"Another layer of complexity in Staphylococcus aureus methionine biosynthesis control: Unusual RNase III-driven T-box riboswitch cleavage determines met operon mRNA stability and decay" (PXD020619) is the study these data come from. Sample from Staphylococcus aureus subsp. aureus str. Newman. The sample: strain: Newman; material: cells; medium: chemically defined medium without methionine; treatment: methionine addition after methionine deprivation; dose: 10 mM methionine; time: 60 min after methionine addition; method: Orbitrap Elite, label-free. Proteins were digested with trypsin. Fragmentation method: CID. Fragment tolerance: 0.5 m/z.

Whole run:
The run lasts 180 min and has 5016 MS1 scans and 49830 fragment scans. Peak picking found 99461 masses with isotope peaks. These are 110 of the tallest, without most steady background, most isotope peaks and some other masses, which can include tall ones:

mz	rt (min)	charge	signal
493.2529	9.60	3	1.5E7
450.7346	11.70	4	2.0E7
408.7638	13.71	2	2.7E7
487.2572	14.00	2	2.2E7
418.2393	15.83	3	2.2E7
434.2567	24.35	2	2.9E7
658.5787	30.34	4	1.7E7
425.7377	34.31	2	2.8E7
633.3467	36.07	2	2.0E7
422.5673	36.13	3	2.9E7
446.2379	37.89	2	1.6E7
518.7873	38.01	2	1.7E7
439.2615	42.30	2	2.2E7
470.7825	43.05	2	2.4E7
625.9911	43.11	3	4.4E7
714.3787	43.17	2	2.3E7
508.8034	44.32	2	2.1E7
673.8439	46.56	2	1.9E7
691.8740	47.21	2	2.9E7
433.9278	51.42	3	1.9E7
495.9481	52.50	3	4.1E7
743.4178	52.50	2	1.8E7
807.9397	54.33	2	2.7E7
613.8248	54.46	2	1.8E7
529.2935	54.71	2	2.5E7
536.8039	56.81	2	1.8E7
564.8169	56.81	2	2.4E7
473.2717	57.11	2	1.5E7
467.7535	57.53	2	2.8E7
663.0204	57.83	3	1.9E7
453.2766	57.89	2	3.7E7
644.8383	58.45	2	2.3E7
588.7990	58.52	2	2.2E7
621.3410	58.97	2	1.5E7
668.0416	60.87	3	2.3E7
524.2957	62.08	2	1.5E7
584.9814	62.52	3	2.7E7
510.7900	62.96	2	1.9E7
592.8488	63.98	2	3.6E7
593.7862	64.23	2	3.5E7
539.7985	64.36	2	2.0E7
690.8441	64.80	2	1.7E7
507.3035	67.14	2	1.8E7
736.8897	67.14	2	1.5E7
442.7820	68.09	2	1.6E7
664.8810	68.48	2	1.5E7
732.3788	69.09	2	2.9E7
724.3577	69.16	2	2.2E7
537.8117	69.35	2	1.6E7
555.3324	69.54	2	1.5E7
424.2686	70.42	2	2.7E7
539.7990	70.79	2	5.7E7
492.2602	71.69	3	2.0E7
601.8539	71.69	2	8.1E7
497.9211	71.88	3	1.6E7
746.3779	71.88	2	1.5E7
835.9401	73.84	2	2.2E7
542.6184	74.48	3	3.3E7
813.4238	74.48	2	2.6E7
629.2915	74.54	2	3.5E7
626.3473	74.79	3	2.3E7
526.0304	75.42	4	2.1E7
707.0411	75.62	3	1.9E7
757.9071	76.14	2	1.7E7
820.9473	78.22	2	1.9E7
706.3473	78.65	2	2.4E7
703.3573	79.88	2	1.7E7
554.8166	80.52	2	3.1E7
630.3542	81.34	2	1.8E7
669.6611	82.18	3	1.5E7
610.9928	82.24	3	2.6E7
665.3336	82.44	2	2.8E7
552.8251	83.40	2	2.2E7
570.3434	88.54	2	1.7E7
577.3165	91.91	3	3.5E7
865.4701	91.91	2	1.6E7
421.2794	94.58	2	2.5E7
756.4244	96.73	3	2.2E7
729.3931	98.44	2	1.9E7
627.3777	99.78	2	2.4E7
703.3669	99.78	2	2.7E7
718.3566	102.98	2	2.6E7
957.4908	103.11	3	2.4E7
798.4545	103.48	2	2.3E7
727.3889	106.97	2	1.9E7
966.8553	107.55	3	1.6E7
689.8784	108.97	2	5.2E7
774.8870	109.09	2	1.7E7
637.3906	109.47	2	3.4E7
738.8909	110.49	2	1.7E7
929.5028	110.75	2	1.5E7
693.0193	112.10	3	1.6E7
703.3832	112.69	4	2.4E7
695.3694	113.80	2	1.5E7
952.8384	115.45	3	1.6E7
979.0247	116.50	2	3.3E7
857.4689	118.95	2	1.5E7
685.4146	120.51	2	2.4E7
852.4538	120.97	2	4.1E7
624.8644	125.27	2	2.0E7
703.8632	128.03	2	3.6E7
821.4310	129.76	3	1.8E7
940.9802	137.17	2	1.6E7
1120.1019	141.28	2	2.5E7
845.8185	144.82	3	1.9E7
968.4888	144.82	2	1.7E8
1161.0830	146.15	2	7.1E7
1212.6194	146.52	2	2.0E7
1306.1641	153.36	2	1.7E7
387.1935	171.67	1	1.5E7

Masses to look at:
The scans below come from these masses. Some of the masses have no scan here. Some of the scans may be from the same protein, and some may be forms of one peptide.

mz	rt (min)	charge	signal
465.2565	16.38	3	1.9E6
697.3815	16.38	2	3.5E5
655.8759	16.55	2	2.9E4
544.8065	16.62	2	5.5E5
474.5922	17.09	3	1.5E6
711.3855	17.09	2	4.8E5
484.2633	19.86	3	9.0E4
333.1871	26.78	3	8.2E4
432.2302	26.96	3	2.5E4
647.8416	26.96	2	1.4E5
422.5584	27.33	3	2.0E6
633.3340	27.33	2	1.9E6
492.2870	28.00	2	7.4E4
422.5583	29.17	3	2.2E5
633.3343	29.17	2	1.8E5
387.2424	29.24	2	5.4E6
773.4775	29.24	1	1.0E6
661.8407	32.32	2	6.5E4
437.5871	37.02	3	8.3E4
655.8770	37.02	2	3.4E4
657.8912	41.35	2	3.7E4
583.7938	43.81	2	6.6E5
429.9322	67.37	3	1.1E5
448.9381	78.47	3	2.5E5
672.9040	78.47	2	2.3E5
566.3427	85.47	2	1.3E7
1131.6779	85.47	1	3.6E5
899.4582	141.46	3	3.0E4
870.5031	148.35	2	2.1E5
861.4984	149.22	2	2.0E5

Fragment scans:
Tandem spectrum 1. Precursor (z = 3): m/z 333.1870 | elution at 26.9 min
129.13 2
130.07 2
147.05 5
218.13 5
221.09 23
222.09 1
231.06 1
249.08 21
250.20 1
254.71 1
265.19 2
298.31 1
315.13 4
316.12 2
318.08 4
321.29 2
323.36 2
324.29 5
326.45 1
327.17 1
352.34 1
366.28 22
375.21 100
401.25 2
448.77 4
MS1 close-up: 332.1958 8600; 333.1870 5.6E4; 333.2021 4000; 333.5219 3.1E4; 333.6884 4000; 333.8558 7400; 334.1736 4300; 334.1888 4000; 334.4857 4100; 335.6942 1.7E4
Call: TFPLH(+57.02)TPK
Chance of being right: 70%
Assignments: {"129.13": "y1-H2O", "147.05": "y1", "221.09": "a2 or b4-H2O²⁺", "249.08": "b2", "366.28": "y6-H2O²⁺", "375.21": "y6²⁺", "448.77": "y7²⁺"}

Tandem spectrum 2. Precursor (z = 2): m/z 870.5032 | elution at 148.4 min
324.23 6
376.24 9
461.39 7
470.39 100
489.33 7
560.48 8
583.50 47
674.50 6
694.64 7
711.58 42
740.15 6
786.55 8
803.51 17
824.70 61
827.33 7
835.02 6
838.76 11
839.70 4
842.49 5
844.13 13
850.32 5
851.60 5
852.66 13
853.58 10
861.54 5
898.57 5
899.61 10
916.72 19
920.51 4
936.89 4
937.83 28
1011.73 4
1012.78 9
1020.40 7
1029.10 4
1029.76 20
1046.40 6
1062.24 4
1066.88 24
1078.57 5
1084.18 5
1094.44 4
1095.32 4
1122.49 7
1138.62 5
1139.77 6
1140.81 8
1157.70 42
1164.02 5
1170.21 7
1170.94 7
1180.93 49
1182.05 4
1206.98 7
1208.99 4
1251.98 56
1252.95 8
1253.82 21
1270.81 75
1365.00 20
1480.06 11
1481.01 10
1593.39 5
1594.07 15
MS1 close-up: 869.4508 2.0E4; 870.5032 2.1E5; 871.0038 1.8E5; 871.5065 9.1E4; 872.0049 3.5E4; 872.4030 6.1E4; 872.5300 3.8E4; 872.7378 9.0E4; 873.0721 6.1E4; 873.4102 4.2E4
Call: M(+15.99)LDIANEILQLPLLK
Chance of being right: 99%
Assignments: {"376.24": "b3", "461.39": "a4", "470.39": "y4", "489.33": "b4", "560.48": "b5", "583.50": "y5", "674.50": "b6", "694.64": "y6-NH3", "711.58": "y6", "786.55": "b7-NH3", "803.51": "b7", "824.70": "y7", "898.57": "b8-H2O", "899.61": "b8-NH3", "916.72": "b8", "937.83": "y8", "1011.73": "b9-H2O", "1012.78": "b9-NH3", "1029.76": "b9", "1066.88": "y9", "1139.77": "b10-H2O", "1140.81": "b10-NH3", "1157.70": "b10", "1180.93": "y10", "1182.05": "y10 M+1", "1251.98": "y11", "1252.95": "y11 M+1", "1253.82": "b11-NH3", "1270.81": "b11", "1365.00": "y12", "1480.06": "y13", "1481.01": "b13", "1594.07": "b14"}

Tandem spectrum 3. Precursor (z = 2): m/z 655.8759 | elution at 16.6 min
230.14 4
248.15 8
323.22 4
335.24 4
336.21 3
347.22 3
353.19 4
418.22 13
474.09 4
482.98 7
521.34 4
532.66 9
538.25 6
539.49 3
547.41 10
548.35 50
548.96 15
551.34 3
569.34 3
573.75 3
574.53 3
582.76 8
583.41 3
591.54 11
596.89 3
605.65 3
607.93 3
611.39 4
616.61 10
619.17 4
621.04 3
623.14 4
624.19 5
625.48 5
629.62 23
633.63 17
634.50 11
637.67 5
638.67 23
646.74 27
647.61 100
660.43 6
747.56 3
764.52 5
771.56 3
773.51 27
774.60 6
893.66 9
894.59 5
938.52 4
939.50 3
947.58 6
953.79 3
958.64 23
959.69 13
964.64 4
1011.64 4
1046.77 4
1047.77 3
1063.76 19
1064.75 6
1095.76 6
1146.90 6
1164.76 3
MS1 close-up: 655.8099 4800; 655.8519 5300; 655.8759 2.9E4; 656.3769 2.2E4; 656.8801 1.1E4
Call: TNHK(+57.02)LIEAVTK
Chance of being right: 90%
Assignments: {"230.14": "y2-H2O", "248.15": "y2", "335.24": "b3-H2O", "347.22": "y3", "353.19": "b3", "418.22": "y4", "521.34": "b4-NH3", "532.66": "b9²⁺", "538.25": "b4", "547.41": "y5", "548.35": "y9²⁺", "646.74": "precursor-H2O²⁺", "660.43": "y6", "747.56": "b6-NH3", "764.52": "b6", "773.51": "y7", "774.60": "y7 M+1", "893.66": "b7", "894.59": "b7 M+1", "947.58": "b8-NH3", "958.64": "y8", "959.69": "y8 M+1", "964.64": "b8", "1063.76": "b9", "1064.75": "b9 M+1", "1095.76": "y9", "1164.76": "b10"}

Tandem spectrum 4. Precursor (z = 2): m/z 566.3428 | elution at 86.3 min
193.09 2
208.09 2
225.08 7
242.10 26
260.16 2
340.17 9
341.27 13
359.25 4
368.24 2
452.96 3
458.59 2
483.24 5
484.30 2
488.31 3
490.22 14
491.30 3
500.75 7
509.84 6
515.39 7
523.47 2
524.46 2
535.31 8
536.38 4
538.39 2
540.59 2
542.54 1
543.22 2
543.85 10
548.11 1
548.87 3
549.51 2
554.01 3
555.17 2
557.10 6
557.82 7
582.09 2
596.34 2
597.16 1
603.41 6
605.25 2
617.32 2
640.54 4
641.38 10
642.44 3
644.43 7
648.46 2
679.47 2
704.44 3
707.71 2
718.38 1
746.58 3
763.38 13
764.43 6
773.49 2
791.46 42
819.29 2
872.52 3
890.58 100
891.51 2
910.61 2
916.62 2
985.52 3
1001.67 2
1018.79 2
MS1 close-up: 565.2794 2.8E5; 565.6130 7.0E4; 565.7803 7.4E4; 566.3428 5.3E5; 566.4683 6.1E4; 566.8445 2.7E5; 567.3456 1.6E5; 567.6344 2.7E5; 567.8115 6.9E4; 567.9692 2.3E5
Call: IQVFEGVVIK
Chance of being right: 99%
Assignments: {"225.08": "b2-NH3", "242.10": "b2", "341.27": "b3", "359.25": "y3", "488.31": "b4", "509.84": "y9²⁺", "515.39": "y5", "617.32": "b5", "644.43": "y6", "791.46": "y7", "890.58": "y8", "891.51": "y8 M+1", "985.52": "b9", "1001.67": "y9-NH3"}

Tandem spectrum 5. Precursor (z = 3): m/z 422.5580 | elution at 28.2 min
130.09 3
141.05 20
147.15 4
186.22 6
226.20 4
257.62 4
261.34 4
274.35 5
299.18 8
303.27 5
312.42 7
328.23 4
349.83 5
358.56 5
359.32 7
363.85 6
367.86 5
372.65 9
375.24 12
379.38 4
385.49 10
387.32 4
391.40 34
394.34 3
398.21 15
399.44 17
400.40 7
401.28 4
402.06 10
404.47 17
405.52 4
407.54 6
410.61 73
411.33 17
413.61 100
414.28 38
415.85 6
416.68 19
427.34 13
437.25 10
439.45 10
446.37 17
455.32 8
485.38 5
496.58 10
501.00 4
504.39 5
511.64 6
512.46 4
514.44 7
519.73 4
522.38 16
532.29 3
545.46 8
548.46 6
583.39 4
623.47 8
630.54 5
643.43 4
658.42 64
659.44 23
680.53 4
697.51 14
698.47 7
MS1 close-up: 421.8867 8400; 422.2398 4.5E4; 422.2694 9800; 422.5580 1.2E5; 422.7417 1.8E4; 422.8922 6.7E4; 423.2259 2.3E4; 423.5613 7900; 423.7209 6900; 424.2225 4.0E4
Call: RGGGVSETFTVR
Chance of being right: 99%
Assignments: {"186.22": "a2", "274.35": "y2", "328.23": "b4", "372.65": "b8²⁺", "375.24": "y3", "411.33": "y7-H2O²⁺", "416.68": "precursor-H2O³⁺", "427.34": "b5", "437.25": "b9-H2O²⁺", "446.37": "b9²⁺", "504.39": "y4-H2O", "514.44": "b6", "522.38": "y4", "623.47": "y5", "643.43": "b7"}

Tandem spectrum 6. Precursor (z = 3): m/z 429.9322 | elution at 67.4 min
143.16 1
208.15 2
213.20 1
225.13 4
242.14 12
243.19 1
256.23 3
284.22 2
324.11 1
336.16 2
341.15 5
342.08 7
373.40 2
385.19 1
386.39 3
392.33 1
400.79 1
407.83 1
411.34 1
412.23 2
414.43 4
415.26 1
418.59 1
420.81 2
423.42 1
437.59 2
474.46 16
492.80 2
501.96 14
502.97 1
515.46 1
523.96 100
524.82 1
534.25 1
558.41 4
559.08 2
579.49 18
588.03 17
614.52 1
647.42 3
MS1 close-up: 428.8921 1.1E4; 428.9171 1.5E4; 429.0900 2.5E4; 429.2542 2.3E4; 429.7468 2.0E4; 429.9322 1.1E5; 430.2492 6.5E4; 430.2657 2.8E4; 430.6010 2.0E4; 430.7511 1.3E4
Compared with scan 4, this peptide measures about 156.10 Da heavier. Shared peaks include that scan's b2 and b3. Moved by the same mass, divided by the ion's charge: scan 4's y9²⁺ to 588.03 (y10²⁺ here).
Call: IQVFEGVVIKR
Chance of being right: 99%
Assignments: {"225.13": "b2-NH3", "242.14": "b2", "341.15": "b3", "474.46": "y8²⁺", "523.96": "y9²⁺", "588.03": "y10²⁺"}

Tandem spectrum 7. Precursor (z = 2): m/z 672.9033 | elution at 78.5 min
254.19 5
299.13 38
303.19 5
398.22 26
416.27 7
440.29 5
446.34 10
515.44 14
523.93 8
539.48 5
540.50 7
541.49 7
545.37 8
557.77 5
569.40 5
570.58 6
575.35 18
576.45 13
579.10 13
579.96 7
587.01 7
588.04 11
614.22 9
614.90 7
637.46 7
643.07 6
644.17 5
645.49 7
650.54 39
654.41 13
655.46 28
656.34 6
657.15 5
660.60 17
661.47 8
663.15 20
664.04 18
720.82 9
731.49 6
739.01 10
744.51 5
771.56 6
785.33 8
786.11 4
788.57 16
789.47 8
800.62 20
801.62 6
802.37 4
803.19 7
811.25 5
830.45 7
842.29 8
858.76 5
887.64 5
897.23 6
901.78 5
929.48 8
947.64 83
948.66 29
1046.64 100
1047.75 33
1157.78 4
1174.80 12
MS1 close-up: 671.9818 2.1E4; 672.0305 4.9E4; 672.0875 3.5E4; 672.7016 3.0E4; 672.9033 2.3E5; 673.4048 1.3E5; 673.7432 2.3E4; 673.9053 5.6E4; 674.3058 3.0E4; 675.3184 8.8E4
Compared with scan 6, the neutral mass is about 57.02 Da heavier. Recurring here: scan 6's y9²⁺ and y10²⁺. Shifted by that mass: scan 6's b2 to 299.13, b3 to 398.22.
Call: (+57.02)-IQVFEGVVIKR
Chance of being right: 85%
Assignments: {"299.13": "b2", "303.19": "y2", "398.22": "b3", "416.27": "y3", "515.44": "y4", "523.93": "y9²⁺", "545.37": "b4", "579.10": "y10-H2O²⁺", "588.04": "y10²⁺", "614.22": "y5", "654.41": "y6-NH3", "731.49": "b6", "800.62": "y7", "801.62": "y7 M+1", "830.45": "b7", "947.64": "y8", "948.66": "y8 M+1", "1046.64": "y9", "1047.75": "y9 M+1", "1157.78": "y10-NH3", "1174.80": "y10"}

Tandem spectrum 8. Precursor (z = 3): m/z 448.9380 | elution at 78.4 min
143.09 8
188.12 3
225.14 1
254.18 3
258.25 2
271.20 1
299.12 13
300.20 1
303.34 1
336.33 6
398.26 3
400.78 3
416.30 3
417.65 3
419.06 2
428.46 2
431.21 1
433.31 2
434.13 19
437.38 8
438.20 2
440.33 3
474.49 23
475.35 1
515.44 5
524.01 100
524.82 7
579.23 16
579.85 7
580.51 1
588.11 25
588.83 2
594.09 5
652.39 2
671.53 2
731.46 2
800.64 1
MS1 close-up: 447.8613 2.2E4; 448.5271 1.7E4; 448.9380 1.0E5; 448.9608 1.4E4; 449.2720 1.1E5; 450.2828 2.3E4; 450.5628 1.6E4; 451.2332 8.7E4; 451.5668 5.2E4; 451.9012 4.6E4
The same neutral mass as scan 7, at another charge and at about the same time. The peaks in common include that scan's b2, b3, y3, y4, y9²⁺ and y10²⁺.
Call: (+57.02)-IQVFEGVVIKR
Chance of being right: 85%
Assignments: {"143.09": "a1", "299.12": "b2", "336.33": "y6²⁺", "398.26": "b3", "400.78": "y7²⁺", "416.30": "y3", "474.49": "y8²⁺", "515.44": "y4", "524.01": "y9²⁺", "579.23": "y10-H2O²⁺ or y10-NH3²⁺", "588.11": "y10²⁺", "671.53": "y6"}

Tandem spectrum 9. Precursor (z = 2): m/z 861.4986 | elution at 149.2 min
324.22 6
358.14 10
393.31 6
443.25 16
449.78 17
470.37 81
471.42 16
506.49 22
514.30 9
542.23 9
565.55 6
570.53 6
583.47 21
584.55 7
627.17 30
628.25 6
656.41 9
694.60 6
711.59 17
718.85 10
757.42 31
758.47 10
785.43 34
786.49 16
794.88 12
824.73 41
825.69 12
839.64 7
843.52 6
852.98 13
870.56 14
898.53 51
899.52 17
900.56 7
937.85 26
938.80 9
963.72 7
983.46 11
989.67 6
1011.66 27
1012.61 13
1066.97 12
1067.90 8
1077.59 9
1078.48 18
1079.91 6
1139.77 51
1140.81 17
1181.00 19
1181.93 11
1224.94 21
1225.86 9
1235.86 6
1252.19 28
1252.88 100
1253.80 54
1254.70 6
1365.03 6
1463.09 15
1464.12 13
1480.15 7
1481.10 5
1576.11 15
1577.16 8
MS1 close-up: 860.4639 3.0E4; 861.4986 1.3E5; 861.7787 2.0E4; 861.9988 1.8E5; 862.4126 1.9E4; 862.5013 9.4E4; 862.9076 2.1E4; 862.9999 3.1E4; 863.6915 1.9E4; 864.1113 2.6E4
Compared with scan 2, this peptide measures about 18.01 Da lighter. Recurring here: scan 2's y4, y5, y6, y7, y8, y9, y10 and y12. Moved by the same mass: that scan's b3 to 358.14, b5 to 542.23, b6 to 656.41, b7 to 785.43, b8 to 898.53.
Call: M(+15.99)LD(-18.01)IANEILQLPLLK
Chance of being right: 85%
Assignments: {"358.14": "b3", "443.25": "a4", "470.37": "y4", "514.30": "a5", "542.23": "b5", "565.55": "y5-H2O", "583.47": "y5", "584.55": "y5 M+1", "656.41": "b6", "694.60": "y6-NH3", "711.59": "y6", "785.43": "b7", "786.49": "b7 M+1", "824.73": "y7", "825.69": "y7 M+1", "852.98": "precursor-H2O²⁺", "870.56": "a8", "898.53": "b8", "899.52": "b8 M+1", "937.85": "y8", "938.80": "y8 M+1", "1011.66": "b9", "1012.61": "b9 M+1", "1066.97": "y9", "1067.90": "y9 M+1", "1139.77": "b10", "1140.81": "b10 M+1", "1181.00": "y10", "1181.93": "y10 M+1", "1235.86": "b11-NH3", "1252.88": "b11", "1253.80": "b11 M+1", "1365.03": "y12", "1463.09": "b13", "1464.12": "b13 M+1", "1576.11": "b14", "1577.16": "b14 M+1"}

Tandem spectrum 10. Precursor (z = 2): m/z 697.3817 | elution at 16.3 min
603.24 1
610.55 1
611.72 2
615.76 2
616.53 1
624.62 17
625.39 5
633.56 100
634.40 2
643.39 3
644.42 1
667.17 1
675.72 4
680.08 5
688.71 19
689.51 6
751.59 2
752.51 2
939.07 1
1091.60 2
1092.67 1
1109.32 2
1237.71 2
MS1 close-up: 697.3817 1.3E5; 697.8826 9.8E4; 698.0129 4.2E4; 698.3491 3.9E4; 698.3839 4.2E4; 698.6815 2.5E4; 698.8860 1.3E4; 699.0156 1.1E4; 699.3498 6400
Call: RGGGVSETFTVRK
Chance of being right: 90%
Assignments: {"624.62": "b12²⁺", "633.56": "y5-NH3", "634.40": "y5-NH3 M+1", "643.39": "b7", "644.42": "b7 M+1", "688.71": "precursor-H2O²⁺", "751.59": "y6", "752.51": "y6 M+1", "1091.60": "b11", "1092.67": "b11 M+1"}

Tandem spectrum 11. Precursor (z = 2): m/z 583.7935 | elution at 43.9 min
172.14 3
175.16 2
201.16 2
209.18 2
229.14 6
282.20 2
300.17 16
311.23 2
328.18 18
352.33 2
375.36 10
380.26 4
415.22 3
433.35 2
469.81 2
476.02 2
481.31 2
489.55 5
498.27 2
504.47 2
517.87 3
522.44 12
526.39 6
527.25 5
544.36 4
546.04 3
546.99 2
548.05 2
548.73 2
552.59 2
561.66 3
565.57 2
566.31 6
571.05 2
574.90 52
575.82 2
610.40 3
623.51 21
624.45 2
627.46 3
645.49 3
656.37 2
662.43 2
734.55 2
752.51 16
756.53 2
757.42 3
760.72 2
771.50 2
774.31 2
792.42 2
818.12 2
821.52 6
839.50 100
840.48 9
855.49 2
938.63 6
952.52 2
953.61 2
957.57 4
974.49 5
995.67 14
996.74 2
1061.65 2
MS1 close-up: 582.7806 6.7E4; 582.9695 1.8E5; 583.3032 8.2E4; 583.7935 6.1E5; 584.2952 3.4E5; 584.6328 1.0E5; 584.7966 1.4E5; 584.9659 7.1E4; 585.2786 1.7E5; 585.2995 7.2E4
Against scan 5, this peptide measures about 99.08 Da lighter. The peaks in common include that scan's y3, y4 and y5. Moved by the same mass: scan 5's b4 to 229.14 (b3 here), b5 to 328.18 (b4 here), b6 to 415.22 (b5 here), b7 to 544.36 (b6 here), y2 to 175.16 (y1 here).
Call: (+57.02)-GGGVSETFTVR
Chance of being right: 65%
Assignments: {"172.14": "b2", "175.16": "y1", "229.14": "b3", "300.17": "a4", "328.18": "b4", "375.36": "y3", "415.22": "b5", "504.47": "y4-H2O", "522.44": "y4", "526.39": "b6-H2O", "544.36": "b6", "574.90": "precursor-H2O²⁺", "623.51": "y5", "624.45": "y5 M+1", "627.46": "b7-H2O", "645.49": "b7", "734.55": "y6-H2O", "752.51": "y6", "821.52": "y7-H2O", "839.50": "y7", "840.48": "y7 M+1", "938.63": "y8", "974.49": "b10-H2O", "995.67": "y9", "996.74": "y9 M+1"}

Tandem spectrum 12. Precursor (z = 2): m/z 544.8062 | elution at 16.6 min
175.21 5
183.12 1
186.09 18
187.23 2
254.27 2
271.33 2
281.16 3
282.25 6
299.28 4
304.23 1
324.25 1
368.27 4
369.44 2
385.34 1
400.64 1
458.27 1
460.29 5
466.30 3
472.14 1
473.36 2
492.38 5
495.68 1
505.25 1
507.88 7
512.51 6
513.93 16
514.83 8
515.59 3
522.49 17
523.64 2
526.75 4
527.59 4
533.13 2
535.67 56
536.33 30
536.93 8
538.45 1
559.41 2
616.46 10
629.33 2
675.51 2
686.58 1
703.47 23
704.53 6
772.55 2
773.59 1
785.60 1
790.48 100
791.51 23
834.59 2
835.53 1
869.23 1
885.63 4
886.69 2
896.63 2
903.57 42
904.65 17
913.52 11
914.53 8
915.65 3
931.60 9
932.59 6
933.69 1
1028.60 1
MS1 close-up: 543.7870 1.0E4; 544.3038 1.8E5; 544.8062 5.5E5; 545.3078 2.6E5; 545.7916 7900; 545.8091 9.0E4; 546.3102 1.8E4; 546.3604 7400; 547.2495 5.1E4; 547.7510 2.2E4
Call: (+57.02)-KISSGVGVER
Chance of being right: 70%
Other possibilities: K(+57.02)ISSGVGVER - 20%
Same sequence; the site is what is uncertain.
Assignments (first sequence): {"175.21": "y1", "186.09": "b1", "271.33": "a2", "281.16": "b2-H2O", "282.25": "b2-NH3", "299.28": "b2", "368.27": "b3-H2O", "460.29": "y4", "535.67": "precursor-H2O²⁺", "616.46": "y6", "703.47": "y7", "704.53": "y7 M+1", "790.48": "y8", "791.51": "y8 M+1", "885.63": "y9-H2O", "886.69": "y9-H2O M+1", "903.57": "y9", "904.65": "y9 M+1"}

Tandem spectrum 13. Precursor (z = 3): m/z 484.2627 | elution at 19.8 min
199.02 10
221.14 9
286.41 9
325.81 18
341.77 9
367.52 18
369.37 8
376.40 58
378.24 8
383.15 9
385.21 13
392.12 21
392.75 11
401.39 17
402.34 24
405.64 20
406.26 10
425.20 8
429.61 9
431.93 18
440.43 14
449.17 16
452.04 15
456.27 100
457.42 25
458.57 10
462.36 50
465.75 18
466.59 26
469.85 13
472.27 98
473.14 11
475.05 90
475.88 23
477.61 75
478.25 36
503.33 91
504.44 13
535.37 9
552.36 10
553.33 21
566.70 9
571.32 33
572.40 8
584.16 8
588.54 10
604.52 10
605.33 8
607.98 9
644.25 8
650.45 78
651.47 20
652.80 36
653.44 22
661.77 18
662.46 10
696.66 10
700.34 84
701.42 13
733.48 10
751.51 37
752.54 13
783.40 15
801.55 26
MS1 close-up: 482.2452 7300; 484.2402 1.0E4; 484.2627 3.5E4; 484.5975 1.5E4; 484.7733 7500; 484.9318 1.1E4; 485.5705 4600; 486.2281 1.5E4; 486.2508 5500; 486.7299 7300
Compared with scan 10, the neutral mass is about 57.02 Da heavier. Shared peaks include scan 10's y6. Shifted by that mass, divided by the ion's charge: scan 10's b7 to 700.34, b12²⁺ to 652.80.
Call: (+57.02)-RGGGVSETFTVRK
Chance of being right: 50%
Assignments: {"286.41": "b6²⁺", "369.37": "y10-H2O³⁺", "376.40": "y6²⁺", "385.21": "b4", "401.39": "b8²⁺", "402.34": "y3", "475.05": "b9²⁺", "478.25": "precursor-H2O³⁺", "503.33": "y4", "504.44": "y4 M+1", "553.33": "b6-H2O or y10-H2O²⁺", "571.32": "b6", "572.40": "b6 M+1", "650.45": "y5", "651.47": "y5 M+1", "652.80": "b12²⁺", "700.34": "b7", "701.42": "b7 M+1", "751.51": "y6", "752.54": "y6 M+1", "783.40": "b8-H2O"}

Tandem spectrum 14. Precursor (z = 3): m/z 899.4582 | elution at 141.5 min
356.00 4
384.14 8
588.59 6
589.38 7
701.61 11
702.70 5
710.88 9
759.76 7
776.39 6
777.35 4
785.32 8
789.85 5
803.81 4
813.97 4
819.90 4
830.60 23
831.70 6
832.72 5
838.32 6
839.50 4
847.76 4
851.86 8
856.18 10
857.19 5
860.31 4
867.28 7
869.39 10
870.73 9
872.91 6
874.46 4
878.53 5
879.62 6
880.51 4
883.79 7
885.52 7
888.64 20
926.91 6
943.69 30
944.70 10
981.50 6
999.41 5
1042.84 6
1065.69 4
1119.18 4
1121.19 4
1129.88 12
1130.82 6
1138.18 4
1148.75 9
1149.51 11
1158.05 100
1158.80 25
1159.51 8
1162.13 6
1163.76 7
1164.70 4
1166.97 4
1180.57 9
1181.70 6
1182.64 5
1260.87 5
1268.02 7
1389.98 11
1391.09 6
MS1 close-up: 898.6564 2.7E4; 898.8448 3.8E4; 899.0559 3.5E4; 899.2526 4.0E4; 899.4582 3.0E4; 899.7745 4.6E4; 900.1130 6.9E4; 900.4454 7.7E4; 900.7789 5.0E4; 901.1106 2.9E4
Call: not identified

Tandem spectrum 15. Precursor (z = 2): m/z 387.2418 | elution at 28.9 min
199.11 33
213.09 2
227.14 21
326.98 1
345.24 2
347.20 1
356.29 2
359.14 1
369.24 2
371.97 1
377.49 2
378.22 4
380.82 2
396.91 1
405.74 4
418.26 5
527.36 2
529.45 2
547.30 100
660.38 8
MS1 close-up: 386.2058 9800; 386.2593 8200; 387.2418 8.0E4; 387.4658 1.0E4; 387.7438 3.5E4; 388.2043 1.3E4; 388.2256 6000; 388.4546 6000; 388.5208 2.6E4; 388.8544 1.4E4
Compared with scan 3, this peptide measures about 537.27 Da lighter. Recurring here: that scan's y3, y4, y5 and y6. Moved by the same mass: scan 3's b6 to 227.14 (b2 here).
Call: LIEAVTK
Chance of being right: 99%
Assignments: {"199.11": "a2", "227.14": "b2", "347.20": "y3", "378.22": "precursor-H2O²⁺", "418.26": "y4", "547.30": "y5", "660.38": "y6"}

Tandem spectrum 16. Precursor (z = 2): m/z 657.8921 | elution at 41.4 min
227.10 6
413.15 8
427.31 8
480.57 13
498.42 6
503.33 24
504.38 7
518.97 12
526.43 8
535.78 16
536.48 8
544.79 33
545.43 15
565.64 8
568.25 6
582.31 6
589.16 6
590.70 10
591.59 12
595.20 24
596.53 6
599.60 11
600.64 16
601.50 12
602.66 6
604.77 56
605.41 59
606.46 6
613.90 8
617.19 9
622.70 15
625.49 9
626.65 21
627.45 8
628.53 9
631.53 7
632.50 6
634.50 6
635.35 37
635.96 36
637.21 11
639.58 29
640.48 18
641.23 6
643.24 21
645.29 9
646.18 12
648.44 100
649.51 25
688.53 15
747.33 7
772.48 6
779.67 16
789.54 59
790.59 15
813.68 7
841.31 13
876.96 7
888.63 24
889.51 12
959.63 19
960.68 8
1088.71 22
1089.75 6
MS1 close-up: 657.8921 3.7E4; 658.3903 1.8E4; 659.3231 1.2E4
Against scan 15, the neutral mass is about 541.30 Da heavier. Shifted by that mass: scan 15's y3 to 888.63 (y7 here), y4 to 959.63 (y8 here), y5 to 1088.71 (y9 here).
Call: LIEAVTK(+57.02)SQLR
Chance of being right: 90%
Assignments: {"427.31": "b4", "480.57": "y8²⁺", "498.42": "a5", "503.33": "y4", "504.38": "y4 M+1", "526.43": "b5", "544.79": "y9²⁺", "627.45": "b6", "648.44": "precursor-H2O²⁺", "688.53": "y5", "772.48": "y6-NH3", "789.54": "y6", "790.59": "y6 M+1", "888.63": "y7", "889.51": "y7 M+1", "959.63": "y8", "960.68": "y8 M+1", "1088.71": "y9", "1089.75": "y9 M+1"}

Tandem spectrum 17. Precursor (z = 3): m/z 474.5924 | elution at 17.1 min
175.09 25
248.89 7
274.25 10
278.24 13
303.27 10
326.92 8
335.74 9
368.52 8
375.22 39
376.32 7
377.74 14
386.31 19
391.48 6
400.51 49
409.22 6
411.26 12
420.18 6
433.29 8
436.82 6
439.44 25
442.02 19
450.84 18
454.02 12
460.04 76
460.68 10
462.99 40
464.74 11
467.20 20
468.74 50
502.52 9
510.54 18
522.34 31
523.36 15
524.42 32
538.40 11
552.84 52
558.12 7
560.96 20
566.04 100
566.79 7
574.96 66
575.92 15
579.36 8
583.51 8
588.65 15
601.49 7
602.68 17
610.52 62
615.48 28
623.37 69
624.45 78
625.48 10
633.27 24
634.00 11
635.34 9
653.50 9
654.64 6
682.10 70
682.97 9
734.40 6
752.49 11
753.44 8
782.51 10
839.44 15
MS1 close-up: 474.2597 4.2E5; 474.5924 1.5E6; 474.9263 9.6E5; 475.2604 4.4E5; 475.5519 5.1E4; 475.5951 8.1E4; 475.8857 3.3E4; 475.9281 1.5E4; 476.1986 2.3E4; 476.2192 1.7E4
Compared with scan 5, this peptide measures about 156.10 Da heavier. Recurring here: scan 5's y2, y3, y4 and y5. Shifted by that mass, divided by the ion's charge: scan 5's b5 to 583.51 (b6 here), b8²⁺ to 450.84 (b9²⁺ here), b9²⁺ to 524.42 (b10²⁺ here).
Call: RRGGGVSETFTVR
Chance of being right: 99%
Assignments: {"175.09": "y1", "274.25": "y2", "326.92": "b7-H2O²⁺", "335.74": "b7²⁺", "375.22": "y3", "376.32": "y3 M+1", "400.51": "b8²⁺", "409.22": "b4-H2O", "420.18": "y7²⁺", "450.84": "b9²⁺", "467.20": "b5-NH3", "468.74": "precursor-H2O³⁺", "522.34": "y4", "524.42": "b10²⁺", "566.04": "b11-H2O²⁺", "574.96": "b11²⁺", "583.51": "b6", "615.48": "b12-H2O²⁺", "623.37": "y5", "624.45": "b12²⁺", "633.27": "y12²⁺", "734.40": "y6-H2O", "752.49": "y6", "839.44": "y7"}

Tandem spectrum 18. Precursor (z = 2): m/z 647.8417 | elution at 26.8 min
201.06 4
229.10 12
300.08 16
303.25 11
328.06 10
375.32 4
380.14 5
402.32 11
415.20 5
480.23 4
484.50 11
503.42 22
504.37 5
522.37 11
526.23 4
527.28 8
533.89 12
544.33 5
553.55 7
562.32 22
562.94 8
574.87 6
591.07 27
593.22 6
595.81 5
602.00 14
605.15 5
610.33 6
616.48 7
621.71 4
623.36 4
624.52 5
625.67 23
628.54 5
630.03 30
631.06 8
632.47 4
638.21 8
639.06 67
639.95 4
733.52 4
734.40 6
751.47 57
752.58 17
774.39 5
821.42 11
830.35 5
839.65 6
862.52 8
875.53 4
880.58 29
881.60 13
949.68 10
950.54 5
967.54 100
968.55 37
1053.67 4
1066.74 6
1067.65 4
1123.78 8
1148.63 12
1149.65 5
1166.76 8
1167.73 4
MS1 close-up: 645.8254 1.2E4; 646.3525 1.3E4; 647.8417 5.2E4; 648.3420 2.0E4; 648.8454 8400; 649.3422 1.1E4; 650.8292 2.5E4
Call: (+57.02)-GGGVSETFTVRK
Chance of being right: 90%
Assignments: {"201.06": "a3", "229.10": "b3", "303.25": "y2", "328.06": "b4", "402.32": "y3", "415.20": "b5", "484.50": "y8²⁺", "503.42": "y4", "504.37": "y4 M+1", "526.23": "b6-H2O", "533.89": "y9²⁺", "544.33": "b6", "562.32": "y10²⁺", "591.07": "y11²⁺", "632.47": "y5-H2O", "639.06": "precursor-H2O²⁺", "733.52": "y6-H2O", "734.40": "y6-NH3", "751.47": "y6", "752.58": "y6 M+1", "774.39": "b8-H2O", "862.52": "y7-H2O", "875.53": "b9-H2O", "880.58": "y7", "881.60": "y7 M+1", "967.54": "y8", "968.55": "y8 M+1", "1066.74": "y9", "1067.65": "y9 M+1", "1123.78": "y10", "1148.63": "b11", "1149.65": "b11 M+1"}

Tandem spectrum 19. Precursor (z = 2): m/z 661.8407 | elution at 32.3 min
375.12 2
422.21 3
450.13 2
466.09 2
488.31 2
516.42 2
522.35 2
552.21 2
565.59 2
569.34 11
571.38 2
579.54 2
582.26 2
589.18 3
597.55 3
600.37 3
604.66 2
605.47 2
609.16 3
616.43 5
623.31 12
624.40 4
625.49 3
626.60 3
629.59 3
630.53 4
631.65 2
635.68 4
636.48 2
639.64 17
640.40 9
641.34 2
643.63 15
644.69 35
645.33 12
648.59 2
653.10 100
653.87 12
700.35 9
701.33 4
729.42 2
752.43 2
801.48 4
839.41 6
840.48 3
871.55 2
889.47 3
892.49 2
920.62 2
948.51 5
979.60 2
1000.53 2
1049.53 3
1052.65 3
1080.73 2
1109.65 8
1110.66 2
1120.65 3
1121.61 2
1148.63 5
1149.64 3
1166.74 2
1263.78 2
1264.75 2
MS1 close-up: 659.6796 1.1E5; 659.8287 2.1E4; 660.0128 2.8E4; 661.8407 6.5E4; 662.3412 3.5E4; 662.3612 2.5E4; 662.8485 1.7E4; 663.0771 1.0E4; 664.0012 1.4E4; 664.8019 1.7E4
Call: (+57.02)-RGGGVSETFTVR
Chance of being right: 25%
Assignments: {"522.35": "y4", "571.38": "b6", "623.31": "y5", "624.40": "y5 M+1", "653.10": "precursor-H2O²⁺", "700.35": "b7", "701.33": "b7 M+1", "752.43": "y6", "801.48": "b8", "839.41": "y7", "840.48": "y7 M+1", "948.51": "b9", "1049.53": "b10", "1052.65": "y10", "1109.65": "y11", "1110.66": "y11 M+1", "1120.65": "a11", "1148.63": "b11", "1149.64": "b11 M+1"}

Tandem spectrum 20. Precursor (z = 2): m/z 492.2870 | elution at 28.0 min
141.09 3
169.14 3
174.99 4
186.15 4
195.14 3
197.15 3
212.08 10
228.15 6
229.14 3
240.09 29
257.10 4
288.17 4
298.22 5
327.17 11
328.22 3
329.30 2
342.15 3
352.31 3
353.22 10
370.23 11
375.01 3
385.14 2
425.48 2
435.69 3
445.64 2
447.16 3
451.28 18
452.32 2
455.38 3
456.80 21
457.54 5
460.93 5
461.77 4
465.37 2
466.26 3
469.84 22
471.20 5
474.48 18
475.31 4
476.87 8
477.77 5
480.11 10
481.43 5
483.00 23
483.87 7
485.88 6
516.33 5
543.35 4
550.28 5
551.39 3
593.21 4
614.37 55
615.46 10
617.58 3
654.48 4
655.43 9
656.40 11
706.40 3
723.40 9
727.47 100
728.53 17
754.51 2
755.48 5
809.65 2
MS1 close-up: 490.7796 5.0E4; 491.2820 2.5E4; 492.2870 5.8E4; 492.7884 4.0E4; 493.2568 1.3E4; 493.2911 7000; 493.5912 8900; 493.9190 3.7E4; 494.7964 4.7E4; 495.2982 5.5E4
Call: AK(+57.02)LYYLR
Chance of being right: 75%
Other possibilities: (+57.02)-AKLYYLR - 15%
Same sequence; the site is what is uncertain.
Assignments (first sequence): {"240.09": "b2-NH3", "257.10": "b2", "288.17": "y2", "352.31": "b3-H2O", "353.22": "b3-NH3", "370.23": "b3", "451.28": "y3", "452.32": "y3 M+1", "456.80": "y6²⁺", "516.33": "b4-NH3", "614.37": "y4", "615.46": "y4 M+1", "727.47": "y5", "728.53": "y5 M+1"}

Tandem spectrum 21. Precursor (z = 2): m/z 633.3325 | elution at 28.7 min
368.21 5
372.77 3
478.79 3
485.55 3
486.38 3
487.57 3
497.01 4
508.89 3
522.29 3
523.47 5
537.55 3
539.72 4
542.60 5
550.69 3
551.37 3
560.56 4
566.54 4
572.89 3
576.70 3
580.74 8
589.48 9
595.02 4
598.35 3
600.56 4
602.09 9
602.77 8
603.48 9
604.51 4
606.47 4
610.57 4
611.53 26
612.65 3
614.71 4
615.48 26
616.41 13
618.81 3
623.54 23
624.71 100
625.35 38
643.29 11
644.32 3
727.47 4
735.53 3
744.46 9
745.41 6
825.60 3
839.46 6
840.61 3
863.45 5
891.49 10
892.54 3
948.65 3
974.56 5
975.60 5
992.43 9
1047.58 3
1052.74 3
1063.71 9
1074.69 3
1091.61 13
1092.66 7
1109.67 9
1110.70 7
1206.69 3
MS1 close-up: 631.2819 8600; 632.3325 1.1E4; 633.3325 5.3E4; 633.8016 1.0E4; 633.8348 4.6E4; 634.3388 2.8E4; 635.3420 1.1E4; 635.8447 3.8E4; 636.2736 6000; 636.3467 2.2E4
Same neutral mass as scan 5, in a different charge state and at about the same time. Shared peaks include scan 5's b7, y4 and y5.
Call: RGGGVSETFTVR
Chance of being right: 99%
Assignments: {"522.29": "y4", "606.47": "y5-NH3", "623.54": "y5", "624.71": "precursor-H2O²⁺", "643.29": "b7", "644.32": "b7 M+1", "727.47": "b8-NH3", "744.46": "b8", "839.46": "y7", "840.61": "y7 M+1", "891.49": "b9", "892.54": "b9 M+1", "974.56": "b10-H2O", "975.60": "b10-NH3", "992.43": "b10", "1074.69": "b11-NH3", "1091.61": "b11", "1109.67": "y11", "1110.70": "y11 M+1"}

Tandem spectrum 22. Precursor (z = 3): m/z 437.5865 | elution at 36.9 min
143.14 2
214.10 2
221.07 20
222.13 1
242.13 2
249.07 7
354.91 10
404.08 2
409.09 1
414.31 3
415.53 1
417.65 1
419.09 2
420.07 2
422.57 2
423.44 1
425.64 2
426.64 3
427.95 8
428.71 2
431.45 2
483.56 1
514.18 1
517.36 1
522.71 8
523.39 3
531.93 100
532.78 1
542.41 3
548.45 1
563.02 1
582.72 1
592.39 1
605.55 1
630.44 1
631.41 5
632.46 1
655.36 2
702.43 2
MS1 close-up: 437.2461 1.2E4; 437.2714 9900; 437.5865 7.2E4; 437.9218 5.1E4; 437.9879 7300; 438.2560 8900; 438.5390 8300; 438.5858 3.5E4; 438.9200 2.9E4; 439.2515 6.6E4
Call: TFPLHTPKIEK
Chance of being right: 99%
Assignments: {"221.07": "a2", "249.07": "b2", "354.91": "y9³⁺", "426.64": "y7²⁺", "531.93": "y9²⁺"}

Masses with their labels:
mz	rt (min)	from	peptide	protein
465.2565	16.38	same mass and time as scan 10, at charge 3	RGGGVSETFTVRK	rplS
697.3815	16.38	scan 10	RGGGVSETFTVRK	rplS
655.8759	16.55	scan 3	TNHK(+57.02)LIEAVTK	rplS
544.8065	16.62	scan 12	(+57.02)-KISSGVGVER (site uncertain)	rplS
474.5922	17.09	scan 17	RRGGGVSETFTVR	rplS
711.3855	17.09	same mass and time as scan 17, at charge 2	RRGGGVSETFTVR	rplS
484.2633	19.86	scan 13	(+57.02)-RGGGVSETFTVRK (uncertain)	rplS, if the peptide is right
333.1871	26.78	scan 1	TFPLH(+57.02)TPK (uncertain)	rplS, if the peptide is right
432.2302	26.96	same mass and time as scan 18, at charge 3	(+57.02)-GGGVSETFTVRK	rplS
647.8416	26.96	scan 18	(+57.02)-GGGVSETFTVRK	rplS
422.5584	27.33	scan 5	RGGGVSETFTVR	rplS
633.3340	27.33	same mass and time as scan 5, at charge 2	RGGGVSETFTVR	rplS
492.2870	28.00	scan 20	AK(+57.02)LYYLR (site uncertain)	rplS
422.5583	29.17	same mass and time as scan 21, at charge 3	RGGGVSETFTVR	rplS
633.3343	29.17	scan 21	RGGGVSETFTVR	rplS
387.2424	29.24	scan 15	LIEAVTK	rplS
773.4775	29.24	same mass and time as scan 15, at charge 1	LIEAVTK	rplS
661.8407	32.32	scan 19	(+57.02)-RGGGVSETFTVR (only a guess)	rplS, if the peptide is right
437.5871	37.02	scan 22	TFPLHTPKIEK	rplS
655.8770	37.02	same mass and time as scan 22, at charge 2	TFPLHTPKIEK	rplS
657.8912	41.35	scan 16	LIEAVTK(+57.02)SQLR	rplS
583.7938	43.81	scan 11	(+57.02)-GGGVSETFTVR (uncertain)	rplS, if the peptide is right
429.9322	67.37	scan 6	IQVFEGVVIKR	rplS
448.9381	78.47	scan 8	(+57.02)-IQVFEGVVIKR	rplS
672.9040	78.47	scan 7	(+57.02)-IQVFEGVVIKR	rplS
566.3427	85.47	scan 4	IQVFEGVVIK	rplS
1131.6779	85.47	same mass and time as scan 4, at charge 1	IQVFEGVVIK	rplS
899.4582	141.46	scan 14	unknown	-
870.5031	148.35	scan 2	M(+15.99)LDIANEILQLPLLK	Uncharacterized protein (A0A0H3KBN3)
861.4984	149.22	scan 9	M(+15.99)LD(-18.01)IANEILQLPLLK	Uncharacterized protein (A0A0H3KBN3)

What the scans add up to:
- Scans 3, 4, 5, 6, 7, 8, 10, 12, 15, 16, 17, 18, 20, 21 and 22: 12 peptides of Large ribosomal subunit protein bL19 (rplS, A6QGE1). These scans cover residues 2-16, 42-85 and 97-103 of its 116 residues. Scans 1, 11, 13 and 19 may belong here too.